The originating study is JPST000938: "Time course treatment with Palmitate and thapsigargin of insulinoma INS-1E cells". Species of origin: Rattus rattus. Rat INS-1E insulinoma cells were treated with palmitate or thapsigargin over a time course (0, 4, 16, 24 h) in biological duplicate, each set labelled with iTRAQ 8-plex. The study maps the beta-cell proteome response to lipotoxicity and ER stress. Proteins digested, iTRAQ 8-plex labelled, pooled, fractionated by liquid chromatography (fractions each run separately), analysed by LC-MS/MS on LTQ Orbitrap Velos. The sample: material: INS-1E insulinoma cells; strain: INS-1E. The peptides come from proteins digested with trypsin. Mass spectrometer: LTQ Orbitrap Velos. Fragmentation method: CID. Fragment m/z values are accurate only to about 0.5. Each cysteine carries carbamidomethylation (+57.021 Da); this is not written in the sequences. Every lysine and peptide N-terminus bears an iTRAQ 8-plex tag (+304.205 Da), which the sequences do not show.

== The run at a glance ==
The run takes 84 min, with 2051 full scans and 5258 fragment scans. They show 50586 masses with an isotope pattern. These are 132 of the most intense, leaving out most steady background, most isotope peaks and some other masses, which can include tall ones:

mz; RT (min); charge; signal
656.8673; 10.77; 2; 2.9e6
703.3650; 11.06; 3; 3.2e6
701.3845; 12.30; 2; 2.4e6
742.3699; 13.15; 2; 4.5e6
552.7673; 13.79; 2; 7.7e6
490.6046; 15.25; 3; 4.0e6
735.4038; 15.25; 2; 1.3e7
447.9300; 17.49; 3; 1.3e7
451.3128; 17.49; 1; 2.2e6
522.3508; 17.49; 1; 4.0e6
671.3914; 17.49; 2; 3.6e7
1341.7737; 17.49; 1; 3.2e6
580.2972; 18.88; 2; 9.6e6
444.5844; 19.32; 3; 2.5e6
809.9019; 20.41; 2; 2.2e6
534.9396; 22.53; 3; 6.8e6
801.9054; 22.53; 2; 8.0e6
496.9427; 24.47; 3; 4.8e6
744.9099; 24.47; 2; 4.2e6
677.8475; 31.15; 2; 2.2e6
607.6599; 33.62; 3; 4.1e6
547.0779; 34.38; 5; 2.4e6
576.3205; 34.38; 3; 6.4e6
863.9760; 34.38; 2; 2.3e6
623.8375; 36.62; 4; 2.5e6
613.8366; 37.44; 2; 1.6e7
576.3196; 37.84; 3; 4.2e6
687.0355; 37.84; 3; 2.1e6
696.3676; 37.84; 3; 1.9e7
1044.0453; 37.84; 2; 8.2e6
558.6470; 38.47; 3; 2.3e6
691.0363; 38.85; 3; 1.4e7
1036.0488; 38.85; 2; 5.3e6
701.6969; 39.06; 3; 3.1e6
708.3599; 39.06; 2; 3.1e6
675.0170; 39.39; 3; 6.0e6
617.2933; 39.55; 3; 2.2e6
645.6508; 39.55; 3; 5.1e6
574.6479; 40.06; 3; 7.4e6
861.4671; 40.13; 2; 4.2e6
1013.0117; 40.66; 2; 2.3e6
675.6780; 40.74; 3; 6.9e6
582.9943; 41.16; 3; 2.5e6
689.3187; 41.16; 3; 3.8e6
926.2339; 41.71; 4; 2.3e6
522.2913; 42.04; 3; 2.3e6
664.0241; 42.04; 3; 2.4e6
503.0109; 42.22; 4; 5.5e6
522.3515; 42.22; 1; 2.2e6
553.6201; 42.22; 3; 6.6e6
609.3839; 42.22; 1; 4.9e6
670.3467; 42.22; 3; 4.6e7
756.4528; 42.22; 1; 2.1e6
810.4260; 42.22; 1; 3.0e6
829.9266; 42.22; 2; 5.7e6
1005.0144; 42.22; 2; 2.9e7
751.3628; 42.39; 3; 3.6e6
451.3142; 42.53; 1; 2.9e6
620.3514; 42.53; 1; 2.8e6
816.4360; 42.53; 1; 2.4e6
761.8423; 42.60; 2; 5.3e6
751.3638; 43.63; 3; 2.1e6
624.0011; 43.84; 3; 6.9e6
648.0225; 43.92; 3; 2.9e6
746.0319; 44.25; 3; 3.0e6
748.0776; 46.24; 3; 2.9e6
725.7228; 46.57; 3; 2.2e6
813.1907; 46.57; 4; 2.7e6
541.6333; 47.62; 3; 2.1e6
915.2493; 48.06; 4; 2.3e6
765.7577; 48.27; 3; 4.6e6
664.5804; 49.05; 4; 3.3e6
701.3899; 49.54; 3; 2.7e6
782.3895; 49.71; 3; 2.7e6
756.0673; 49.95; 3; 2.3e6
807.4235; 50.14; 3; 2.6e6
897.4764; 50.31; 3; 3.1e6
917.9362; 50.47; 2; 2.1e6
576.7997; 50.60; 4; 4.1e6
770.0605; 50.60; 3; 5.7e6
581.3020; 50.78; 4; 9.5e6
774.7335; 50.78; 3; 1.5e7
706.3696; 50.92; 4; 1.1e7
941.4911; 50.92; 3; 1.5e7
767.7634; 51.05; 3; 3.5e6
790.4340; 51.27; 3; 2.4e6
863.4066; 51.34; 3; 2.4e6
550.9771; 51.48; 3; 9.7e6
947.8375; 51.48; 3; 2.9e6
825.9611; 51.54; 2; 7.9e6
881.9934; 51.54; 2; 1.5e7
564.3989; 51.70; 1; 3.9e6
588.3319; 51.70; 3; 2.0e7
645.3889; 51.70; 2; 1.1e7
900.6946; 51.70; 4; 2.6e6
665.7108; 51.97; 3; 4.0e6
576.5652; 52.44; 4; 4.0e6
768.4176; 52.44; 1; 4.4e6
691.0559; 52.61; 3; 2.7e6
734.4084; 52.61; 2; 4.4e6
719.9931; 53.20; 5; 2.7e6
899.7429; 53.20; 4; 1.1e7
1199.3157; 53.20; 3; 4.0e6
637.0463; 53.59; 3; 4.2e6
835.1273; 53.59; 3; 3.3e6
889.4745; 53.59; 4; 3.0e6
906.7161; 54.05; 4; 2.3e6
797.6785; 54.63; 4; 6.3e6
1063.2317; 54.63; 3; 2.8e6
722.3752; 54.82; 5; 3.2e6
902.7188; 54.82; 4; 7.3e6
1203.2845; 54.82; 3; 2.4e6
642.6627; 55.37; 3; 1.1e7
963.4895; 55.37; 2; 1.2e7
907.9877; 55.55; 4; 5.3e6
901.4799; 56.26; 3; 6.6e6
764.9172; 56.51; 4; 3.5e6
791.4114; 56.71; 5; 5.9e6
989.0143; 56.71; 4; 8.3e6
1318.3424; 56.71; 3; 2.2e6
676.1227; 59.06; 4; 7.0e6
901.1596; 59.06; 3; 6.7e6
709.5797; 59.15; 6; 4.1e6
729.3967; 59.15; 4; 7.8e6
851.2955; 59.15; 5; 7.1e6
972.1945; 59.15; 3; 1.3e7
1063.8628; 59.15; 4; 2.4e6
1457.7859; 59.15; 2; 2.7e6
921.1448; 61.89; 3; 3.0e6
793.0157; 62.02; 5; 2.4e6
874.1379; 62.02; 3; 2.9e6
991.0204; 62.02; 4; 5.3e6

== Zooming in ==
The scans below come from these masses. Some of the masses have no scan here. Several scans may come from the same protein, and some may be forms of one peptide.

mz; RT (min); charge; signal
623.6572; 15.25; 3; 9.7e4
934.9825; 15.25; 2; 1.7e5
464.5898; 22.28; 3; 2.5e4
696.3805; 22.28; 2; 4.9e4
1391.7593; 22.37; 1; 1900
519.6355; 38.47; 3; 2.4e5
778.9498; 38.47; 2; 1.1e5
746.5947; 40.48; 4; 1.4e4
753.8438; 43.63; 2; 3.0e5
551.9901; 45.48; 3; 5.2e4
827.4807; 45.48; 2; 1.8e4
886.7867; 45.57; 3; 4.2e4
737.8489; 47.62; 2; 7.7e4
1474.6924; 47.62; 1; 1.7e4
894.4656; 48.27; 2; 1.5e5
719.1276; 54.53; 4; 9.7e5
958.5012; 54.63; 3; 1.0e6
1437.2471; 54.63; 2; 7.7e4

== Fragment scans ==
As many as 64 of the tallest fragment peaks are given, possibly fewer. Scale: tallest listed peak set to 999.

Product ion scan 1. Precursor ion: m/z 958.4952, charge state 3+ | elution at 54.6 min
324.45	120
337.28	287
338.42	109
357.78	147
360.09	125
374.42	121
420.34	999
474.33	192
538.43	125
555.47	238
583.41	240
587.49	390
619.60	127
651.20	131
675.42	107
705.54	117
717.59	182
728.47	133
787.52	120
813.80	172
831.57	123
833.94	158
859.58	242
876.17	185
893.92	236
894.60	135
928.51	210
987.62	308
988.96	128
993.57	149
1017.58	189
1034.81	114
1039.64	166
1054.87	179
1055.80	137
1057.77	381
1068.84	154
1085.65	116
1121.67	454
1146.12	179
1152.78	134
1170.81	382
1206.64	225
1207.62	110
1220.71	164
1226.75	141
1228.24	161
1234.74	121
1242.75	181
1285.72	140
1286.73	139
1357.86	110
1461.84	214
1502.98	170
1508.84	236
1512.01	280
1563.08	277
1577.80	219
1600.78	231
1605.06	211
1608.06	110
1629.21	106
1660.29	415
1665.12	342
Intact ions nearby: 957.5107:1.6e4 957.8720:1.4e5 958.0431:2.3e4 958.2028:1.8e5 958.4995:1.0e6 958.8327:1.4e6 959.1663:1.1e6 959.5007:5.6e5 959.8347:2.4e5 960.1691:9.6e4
Fragment matches: 538.43 y4; 1121.67 y9; 1234.74 y10; 833.94 y11++; 1146.12 y16++; 420.34 b1; 583.41 b2; 859.58 b4; 987.62 b5; 555.47 a2; 831.57 a4
Candidate: DYFEQYGKIEVIEIM(ox)TDR
Assignment confidence: high, 99%
Not ruled out: none
Protein: Heterogeneous nuclear ribonucleoprotein A1 (Hnrnpa1, P04256, Rattus norvegicus)

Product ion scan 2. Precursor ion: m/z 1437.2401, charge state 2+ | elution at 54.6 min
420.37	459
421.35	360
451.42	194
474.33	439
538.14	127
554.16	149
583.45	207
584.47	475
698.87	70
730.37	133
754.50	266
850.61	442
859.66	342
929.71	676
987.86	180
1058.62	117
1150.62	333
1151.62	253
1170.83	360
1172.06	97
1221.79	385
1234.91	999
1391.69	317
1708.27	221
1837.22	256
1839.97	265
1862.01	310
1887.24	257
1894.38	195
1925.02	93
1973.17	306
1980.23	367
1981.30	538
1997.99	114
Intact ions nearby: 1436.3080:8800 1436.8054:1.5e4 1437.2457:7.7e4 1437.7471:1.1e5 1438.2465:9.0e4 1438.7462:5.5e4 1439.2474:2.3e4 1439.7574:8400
The same neutral mass as scan 1, at another charge and at about the same time. The peaks in common include that scan's b1, b2, b4, b5, y4 and y10.
Fragment matches: 538.14 y4; 1234.91 y10; 1887.24 y13; 420.37 b1; 583.45 b2; 730.37 b3; 859.66 b4; 987.86 b5; 1150.62 b6; 1981.30 b11; 1151.62 b6 isotope
Candidate: DYFEQYGKIEVIEIM(ox)TDR
Assignment confidence: high, 99%
Not ruled out: none
Protein: Heterogeneous nuclear ribonucleoprotein A1 (Hnrnpa1, P04256, Rattus norvegicus)

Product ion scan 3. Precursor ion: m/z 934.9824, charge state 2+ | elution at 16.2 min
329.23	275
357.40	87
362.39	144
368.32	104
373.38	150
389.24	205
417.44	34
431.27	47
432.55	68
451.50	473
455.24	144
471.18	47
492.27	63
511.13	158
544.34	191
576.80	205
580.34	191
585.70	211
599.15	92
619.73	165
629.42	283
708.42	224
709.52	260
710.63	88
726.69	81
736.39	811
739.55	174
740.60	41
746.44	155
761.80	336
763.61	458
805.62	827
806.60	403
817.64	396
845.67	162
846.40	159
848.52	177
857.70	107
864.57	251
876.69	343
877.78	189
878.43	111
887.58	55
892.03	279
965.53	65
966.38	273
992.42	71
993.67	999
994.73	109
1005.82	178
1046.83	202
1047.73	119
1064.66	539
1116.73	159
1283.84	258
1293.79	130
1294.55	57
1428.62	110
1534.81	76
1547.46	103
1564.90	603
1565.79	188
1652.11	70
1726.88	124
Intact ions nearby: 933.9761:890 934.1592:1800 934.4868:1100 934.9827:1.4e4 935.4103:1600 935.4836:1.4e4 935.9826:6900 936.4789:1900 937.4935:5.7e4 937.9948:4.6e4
Fragment matches: 451.50 y1; 580.34 y2; 805.62 y4; 876.69 y5; 1005.82 y6; 1293.79 y8; 362.39 b1; 736.39 b4; 864.57 b5; 993.67 b6; 1064.66 b7; 1116.73 y7-NH3; 846.40 b5-H2O; 965.53 a6; 708.42 y3 or a4; 806.60 y4 isotope; 877.78 y5 isotope; 994.73 b6 isotope
Candidate: GVDCQEAPQEK
Assignment confidence: high, 99%
Not ruled out: none
Protein: Transcriptional regulator ATRX (Atrx, A0A8I6GFB1, Rattus norvegicus)

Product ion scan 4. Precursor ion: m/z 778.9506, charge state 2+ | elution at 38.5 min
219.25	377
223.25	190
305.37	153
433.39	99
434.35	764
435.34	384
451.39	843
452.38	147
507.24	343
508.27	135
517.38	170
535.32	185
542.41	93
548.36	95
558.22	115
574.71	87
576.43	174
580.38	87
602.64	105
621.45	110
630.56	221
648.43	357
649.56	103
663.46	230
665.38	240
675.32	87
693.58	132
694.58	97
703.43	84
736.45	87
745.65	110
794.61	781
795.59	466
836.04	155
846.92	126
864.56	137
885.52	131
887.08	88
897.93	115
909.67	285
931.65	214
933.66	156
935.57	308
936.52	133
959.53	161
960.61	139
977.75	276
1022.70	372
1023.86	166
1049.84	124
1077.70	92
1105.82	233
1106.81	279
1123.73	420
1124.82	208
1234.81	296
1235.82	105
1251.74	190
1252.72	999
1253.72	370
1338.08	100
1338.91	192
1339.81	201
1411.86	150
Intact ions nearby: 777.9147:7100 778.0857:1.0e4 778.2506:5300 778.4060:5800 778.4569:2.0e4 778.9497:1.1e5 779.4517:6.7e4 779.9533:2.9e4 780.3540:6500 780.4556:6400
Fragment matches: 451.39 y1; 580.38 y2; 693.58 y3; 794.61 y4; 909.67 y5; 1022.70 y6; 1123.73 y7; 434.35 b1; 535.32 b2; 648.43 b3; 864.56 b5; 977.75 b6; 433.39 y1-H2O; 517.38 b2-H2O; 630.56 b3-H2O; 959.53 b6-H2O; 452.38 y1 isotope; 649.56 b3 isotope; 795.59 y4 isotope; 1023.86 y6 isotope; 1124.82 y7 isotope
Candidate: ETLDTLEK
Assignment confidence: high, 99%
Not ruled out: none
Protein: Nardilysin (Nrdc, P47245, Rattus norvegicus)

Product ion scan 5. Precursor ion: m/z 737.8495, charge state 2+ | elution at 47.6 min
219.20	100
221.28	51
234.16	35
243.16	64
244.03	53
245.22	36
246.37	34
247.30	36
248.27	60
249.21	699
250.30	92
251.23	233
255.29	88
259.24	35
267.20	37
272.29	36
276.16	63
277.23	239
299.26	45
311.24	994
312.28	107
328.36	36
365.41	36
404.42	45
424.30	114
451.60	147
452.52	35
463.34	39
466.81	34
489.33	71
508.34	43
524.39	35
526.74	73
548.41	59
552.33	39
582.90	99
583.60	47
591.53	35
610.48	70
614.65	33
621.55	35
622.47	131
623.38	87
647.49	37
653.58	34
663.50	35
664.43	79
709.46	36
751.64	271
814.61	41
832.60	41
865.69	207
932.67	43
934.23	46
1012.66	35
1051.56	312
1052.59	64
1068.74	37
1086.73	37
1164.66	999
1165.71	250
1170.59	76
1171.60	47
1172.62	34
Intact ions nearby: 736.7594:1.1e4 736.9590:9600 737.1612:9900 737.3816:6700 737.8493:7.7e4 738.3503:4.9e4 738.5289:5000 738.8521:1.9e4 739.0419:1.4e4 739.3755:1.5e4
Fragment matches: 311.24 y2; 424.30 y3; 610.48 y4; 552.33 b2; 623.38 b3; 751.64 b4; 865.69 b5; 1051.56 b6; 1164.66 b7; 524.39 a2; 1052.59 b6 isotope; 1165.71 b7 isotope
Candidate: SCAQNWIYE
Assignment confidence: high, 99%
Not ruled out: none
Protein: Nucleoside diphosphate kinase A (Nme1, Q05982, Rattus norvegicus)

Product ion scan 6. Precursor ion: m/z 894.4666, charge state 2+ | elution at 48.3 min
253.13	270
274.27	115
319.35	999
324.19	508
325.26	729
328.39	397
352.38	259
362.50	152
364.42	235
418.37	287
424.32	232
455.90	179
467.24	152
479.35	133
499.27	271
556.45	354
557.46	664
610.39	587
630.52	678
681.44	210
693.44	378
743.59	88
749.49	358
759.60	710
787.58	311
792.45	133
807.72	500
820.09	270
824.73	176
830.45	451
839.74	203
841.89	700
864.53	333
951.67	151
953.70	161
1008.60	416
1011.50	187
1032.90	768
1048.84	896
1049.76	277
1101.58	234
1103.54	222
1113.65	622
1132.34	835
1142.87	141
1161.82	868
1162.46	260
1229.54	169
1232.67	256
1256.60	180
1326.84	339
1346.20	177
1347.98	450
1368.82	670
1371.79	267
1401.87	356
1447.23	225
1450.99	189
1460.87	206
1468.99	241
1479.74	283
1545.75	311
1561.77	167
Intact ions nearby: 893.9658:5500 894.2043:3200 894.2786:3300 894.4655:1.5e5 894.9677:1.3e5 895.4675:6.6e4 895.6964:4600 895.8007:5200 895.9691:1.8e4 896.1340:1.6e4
Fragment matches: nothing assigned
Candidate: no confident match

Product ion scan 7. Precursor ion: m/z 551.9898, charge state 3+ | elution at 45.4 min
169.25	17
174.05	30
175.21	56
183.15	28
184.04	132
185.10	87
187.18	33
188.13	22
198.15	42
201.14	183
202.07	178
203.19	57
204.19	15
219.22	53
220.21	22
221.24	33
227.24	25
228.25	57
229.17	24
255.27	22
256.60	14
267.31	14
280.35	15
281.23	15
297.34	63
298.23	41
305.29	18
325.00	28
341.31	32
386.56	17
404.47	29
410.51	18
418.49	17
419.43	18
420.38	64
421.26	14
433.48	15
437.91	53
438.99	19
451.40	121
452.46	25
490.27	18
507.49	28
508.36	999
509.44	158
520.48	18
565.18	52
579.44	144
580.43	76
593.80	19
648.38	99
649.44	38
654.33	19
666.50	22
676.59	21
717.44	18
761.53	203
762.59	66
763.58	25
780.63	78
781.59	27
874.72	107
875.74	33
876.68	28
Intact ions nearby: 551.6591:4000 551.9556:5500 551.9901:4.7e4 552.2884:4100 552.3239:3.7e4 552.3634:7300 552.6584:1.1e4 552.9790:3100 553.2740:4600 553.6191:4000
Fragment matches: 451.40 y1; 508.36 y2; 579.44 y3; 666.50 y4; 780.63 y5; 420.38 b1; 648.38 b3; 761.53 b4; 874.72 b5; 437.91 b5++; 421.26 b1 isotope; 452.46 y1 isotope; 509.44 y2 isotope; 762.59 b4 isotope; 781.59 y5 isotope; 875.74 b5 isotope
Candidate: DIDILNSAGK
Assignment confidence: high, 99%
Not ruled out: none
Protein: SWI/SNF related, matrix associated, actin dependent regulator of chromatin, subfamily a, member 5 (Smarca5, A0A8I5ZQQ5, Rattus norvegicus)

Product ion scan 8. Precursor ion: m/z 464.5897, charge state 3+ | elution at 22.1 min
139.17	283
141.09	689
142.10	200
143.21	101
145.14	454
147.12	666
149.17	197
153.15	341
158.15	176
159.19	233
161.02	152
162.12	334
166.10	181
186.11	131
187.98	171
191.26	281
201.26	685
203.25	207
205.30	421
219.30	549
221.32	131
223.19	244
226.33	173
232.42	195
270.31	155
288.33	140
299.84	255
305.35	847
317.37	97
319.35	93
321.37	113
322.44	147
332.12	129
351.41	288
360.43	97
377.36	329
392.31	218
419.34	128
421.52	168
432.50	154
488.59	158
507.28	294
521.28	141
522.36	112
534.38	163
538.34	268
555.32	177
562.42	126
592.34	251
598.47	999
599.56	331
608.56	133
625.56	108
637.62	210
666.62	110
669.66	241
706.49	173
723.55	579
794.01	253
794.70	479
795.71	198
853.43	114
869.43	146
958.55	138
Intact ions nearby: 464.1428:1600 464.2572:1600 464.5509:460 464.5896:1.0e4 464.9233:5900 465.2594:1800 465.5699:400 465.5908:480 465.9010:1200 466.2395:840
Fragment matches: 226.33 y1++; 598.47 y2; 299.84 y2++; 669.66 y3; 392.31 b1; 507.28 b2; 608.56 b3; 723.55 b4; 794.70 b5; 599.56 y2 isotope; 795.71 b5 isotope
Candidate: SDTDAFK
Assignment confidence: fairly high, 95%
Not ruled out: none
Protein: Carnitine O-palmitoyltransferase 2, mitochondrial (Cpt2, P18886, Rattus norvegicus)

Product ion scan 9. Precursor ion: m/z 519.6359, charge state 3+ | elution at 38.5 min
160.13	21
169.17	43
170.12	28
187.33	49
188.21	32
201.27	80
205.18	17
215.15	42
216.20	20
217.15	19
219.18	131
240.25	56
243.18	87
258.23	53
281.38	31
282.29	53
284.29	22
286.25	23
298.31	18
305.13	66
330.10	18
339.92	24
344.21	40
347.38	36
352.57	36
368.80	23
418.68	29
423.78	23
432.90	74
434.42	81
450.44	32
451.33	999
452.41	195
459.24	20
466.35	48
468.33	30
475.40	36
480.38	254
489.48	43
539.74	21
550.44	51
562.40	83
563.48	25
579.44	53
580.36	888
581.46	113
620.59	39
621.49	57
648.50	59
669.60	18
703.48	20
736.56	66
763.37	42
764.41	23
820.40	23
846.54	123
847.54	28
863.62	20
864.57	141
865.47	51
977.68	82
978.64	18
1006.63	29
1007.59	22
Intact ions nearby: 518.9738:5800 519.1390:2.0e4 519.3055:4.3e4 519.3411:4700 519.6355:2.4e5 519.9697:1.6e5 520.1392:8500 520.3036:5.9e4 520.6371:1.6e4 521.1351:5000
The same neutral mass as scan 4, at another charge and at about the same time. Recurring here: that scan's b3, b5, b6, y1 and y2.
Fragment matches: 451.33 y1; 580.36 y2; 648.50 b3; 763.37 b4; 864.57 b5; 432.90 b5++; 977.68 b6; 489.48 b6++; 846.54 b5-H2O; 480.38 b6-H2O++; 434.42 b1 or y1-NH3; 562.40 y7++ or y2-H2O; 452.41 y1 isotope; 581.46 y2 isotope; 764.41 b4 isotope; 847.54 b5-H2O isotope; 865.47 b5 isotope; 978.64 b6 isotope
Candidate: ETLDTLEK
Assignment confidence: high, 99%
Not ruled out: none
Protein: Nardilysin (Nrdc, P47245, Rattus norvegicus)

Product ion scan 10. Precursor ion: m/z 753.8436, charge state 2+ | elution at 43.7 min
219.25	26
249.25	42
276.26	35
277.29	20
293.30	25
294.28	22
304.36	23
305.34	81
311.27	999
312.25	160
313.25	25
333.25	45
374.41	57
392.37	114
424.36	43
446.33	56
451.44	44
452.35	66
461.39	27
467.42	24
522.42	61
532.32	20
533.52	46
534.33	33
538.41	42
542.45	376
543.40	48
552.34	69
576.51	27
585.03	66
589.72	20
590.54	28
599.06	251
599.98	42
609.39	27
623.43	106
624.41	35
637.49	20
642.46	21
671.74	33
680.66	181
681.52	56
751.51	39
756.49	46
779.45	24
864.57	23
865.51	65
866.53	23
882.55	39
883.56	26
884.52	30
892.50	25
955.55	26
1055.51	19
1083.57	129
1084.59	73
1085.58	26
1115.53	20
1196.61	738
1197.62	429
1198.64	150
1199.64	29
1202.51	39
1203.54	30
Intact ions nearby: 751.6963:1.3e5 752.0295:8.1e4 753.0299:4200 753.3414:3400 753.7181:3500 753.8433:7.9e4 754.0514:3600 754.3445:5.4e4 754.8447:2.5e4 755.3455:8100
Compared with scan 5, the neutral mass is about 31.99 Da heavier. The peaks in common include scan 5's b2, b3, b4, b5, y2 and y3. Moved by the same mass: scan 5's b6 to 1083.57, b7 to 1196.61, y4 to 642.46.
Fragment matches: 311.27 y2; 424.36 y3; 642.46 y4; 756.49 y5; 884.52 y6; 955.55 y7; 1115.53 y8; 392.37 b1; 552.34 b2; 623.43 b3; 751.51 b4; 865.51 b5; 1083.57 b6; 1196.61 b7; 293.30 y2-H2O; 1084.59 b6 isotope; 1197.62 b7 isotope
Candidate: SCAQNW(diox)IYE
Assignment confidence: fairly high, 90%
Not ruled out: none
Protein: Nucleoside diphosphate kinase A (Nme1, Q05982, Rattus norvegicus)

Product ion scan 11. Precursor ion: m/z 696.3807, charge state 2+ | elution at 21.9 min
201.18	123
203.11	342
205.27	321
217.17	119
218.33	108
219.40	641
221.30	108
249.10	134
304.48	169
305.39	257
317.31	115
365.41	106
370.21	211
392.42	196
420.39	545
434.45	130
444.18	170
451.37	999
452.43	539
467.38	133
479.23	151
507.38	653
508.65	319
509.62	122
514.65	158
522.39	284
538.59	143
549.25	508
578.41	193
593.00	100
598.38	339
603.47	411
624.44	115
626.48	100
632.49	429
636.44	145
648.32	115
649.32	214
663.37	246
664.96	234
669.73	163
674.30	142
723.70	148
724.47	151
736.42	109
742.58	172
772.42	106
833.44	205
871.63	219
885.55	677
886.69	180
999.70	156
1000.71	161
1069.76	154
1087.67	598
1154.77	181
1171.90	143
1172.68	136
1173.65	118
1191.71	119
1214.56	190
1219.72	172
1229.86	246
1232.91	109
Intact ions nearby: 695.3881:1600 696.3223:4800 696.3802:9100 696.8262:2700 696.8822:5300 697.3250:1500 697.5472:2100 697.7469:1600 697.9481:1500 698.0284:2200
The same neutral mass as scan 8, at another charge and at about the same time. Recurring here: that scan's b1, b2 and y2.
Fragment matches: 451.37 y1; 598.38 y2; 885.55 y5; 1000.71 y6; 392.42 b1; 507.38 b2; 479.23 a2; 886.69 y5 isotope
Candidate: SDTDAFK
Assignment confidence: fairly high, 95%
Not ruled out: none
Protein: Carnitine O-palmitoyltransferase 2, mitochondrial (Cpt2, P18886, Rattus norvegicus)

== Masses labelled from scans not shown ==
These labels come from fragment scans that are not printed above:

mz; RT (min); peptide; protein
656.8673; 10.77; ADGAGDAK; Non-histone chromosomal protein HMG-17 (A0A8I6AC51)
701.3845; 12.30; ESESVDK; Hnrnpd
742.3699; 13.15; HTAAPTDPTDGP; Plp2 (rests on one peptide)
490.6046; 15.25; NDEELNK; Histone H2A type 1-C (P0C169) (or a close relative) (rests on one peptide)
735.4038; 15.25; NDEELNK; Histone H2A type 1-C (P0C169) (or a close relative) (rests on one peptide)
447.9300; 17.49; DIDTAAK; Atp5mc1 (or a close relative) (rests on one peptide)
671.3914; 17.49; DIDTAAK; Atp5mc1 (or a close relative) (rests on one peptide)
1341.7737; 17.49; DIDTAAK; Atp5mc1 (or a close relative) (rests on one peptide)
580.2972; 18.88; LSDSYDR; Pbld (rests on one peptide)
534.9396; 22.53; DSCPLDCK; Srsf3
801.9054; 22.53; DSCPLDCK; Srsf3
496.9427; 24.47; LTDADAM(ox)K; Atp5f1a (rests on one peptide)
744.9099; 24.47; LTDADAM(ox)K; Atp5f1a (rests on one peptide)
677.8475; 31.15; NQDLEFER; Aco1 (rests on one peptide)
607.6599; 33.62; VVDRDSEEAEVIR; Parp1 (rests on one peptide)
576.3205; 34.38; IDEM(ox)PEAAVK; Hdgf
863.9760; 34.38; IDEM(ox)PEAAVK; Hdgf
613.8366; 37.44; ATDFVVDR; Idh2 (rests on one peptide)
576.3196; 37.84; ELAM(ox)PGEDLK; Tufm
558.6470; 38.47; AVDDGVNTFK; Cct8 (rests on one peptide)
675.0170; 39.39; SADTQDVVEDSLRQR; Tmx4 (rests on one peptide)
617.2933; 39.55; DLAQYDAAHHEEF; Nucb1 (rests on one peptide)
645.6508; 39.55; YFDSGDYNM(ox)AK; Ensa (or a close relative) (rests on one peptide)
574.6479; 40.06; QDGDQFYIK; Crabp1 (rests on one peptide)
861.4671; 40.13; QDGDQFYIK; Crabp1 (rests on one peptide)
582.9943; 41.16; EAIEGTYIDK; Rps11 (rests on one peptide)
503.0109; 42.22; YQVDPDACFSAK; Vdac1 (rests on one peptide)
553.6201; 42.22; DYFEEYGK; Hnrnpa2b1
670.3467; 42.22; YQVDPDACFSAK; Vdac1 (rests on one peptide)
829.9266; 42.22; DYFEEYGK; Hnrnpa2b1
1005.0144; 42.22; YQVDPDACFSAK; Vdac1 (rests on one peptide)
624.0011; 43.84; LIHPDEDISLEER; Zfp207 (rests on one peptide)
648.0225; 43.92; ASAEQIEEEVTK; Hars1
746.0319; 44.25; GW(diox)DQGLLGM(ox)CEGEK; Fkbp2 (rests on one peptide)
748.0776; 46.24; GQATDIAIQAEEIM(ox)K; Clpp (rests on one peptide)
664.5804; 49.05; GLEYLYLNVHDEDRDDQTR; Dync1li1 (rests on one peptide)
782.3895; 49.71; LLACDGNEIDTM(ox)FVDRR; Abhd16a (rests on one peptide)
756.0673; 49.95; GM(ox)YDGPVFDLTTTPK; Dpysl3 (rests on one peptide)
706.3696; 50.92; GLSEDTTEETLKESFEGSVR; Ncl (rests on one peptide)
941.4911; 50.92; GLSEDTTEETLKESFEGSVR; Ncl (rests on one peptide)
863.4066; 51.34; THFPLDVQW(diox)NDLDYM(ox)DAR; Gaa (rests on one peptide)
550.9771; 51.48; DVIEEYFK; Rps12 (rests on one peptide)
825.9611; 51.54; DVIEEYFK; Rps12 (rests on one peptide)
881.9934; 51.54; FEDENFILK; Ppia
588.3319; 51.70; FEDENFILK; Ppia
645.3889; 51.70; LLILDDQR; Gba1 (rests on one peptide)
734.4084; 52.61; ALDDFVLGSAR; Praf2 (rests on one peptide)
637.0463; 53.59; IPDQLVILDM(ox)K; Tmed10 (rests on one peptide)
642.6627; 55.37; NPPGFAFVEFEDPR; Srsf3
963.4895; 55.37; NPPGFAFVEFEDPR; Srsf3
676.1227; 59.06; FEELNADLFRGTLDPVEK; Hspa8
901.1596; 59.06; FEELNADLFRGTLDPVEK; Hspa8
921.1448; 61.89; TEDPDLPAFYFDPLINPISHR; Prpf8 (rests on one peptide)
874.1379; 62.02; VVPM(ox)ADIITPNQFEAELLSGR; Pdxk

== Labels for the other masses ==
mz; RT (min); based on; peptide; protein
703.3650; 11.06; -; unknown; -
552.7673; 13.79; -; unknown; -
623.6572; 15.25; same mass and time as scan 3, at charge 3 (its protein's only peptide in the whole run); GVDCQEAPQEK; Atrx (rests on one peptide)
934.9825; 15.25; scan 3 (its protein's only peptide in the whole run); GVDCQEAPQEK; Atrx (rests on one peptide)
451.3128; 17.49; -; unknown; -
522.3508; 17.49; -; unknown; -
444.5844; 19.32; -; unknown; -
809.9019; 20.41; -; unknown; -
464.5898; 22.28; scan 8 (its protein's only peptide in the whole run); SDTDAFK; Cpt2 (rests on one peptide)
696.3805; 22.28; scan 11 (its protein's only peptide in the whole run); SDTDAFK; Cpt2 (rests on one peptide)
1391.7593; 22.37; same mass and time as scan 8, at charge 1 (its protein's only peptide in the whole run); SDTDAFK; Cpt2 (rests on one peptide)
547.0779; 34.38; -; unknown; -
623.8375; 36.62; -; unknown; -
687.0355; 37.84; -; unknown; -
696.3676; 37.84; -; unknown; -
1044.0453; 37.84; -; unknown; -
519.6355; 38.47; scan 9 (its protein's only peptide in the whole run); ETLDTLEK; Nrdc (rests on one peptide)
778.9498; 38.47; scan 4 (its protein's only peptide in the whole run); ETLDTLEK; Nrdc (rests on one peptide)
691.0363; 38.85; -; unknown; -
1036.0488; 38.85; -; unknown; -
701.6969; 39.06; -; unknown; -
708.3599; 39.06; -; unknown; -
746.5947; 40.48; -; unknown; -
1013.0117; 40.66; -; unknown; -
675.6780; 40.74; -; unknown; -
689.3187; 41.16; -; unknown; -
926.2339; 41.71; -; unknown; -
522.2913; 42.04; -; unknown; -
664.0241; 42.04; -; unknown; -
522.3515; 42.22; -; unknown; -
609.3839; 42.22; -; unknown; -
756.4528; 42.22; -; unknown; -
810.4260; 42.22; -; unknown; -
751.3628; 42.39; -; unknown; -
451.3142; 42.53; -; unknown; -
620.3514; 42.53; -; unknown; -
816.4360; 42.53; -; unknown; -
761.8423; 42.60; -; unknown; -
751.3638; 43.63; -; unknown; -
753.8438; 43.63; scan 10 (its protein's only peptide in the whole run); SCAQNW(diox)IYE; Nme1 (rests on one peptide)
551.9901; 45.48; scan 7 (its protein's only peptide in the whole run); DIDILNSAGK; Smarca5 (rests on one peptide)
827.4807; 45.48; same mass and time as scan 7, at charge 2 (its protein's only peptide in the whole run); DIDILNSAGK; Smarca5 (rests on one peptide)
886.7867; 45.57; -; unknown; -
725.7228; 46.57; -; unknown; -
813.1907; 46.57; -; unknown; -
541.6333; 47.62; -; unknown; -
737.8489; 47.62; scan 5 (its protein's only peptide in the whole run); SCAQNWIYE; Nme1 (rests on one peptide)
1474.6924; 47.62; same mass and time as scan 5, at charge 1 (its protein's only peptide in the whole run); SCAQNWIYE; Nme1 (rests on one peptide)
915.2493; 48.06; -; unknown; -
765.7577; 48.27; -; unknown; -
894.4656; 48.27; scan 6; unknown; -
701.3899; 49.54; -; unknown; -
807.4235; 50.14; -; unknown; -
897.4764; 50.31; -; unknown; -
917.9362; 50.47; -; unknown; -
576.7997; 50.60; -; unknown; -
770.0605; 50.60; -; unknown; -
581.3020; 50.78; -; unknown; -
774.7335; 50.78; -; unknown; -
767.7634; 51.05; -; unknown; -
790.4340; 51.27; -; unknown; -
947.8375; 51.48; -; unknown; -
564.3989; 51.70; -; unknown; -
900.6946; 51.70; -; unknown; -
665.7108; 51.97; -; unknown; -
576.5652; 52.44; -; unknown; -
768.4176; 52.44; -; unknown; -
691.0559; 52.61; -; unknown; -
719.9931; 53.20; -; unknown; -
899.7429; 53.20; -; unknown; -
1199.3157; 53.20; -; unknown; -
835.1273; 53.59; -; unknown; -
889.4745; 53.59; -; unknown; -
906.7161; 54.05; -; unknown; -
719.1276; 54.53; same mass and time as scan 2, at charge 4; DYFEQYGKIEVIEIM(ox)TDR; Hnrnpa1
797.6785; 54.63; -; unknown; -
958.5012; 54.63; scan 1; DYFEQYGKIEVIEIM(ox)TDR; Hnrnpa1
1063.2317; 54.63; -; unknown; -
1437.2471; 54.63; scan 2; DYFEQYGKIEVIEIM(ox)TDR; Hnrnpa1
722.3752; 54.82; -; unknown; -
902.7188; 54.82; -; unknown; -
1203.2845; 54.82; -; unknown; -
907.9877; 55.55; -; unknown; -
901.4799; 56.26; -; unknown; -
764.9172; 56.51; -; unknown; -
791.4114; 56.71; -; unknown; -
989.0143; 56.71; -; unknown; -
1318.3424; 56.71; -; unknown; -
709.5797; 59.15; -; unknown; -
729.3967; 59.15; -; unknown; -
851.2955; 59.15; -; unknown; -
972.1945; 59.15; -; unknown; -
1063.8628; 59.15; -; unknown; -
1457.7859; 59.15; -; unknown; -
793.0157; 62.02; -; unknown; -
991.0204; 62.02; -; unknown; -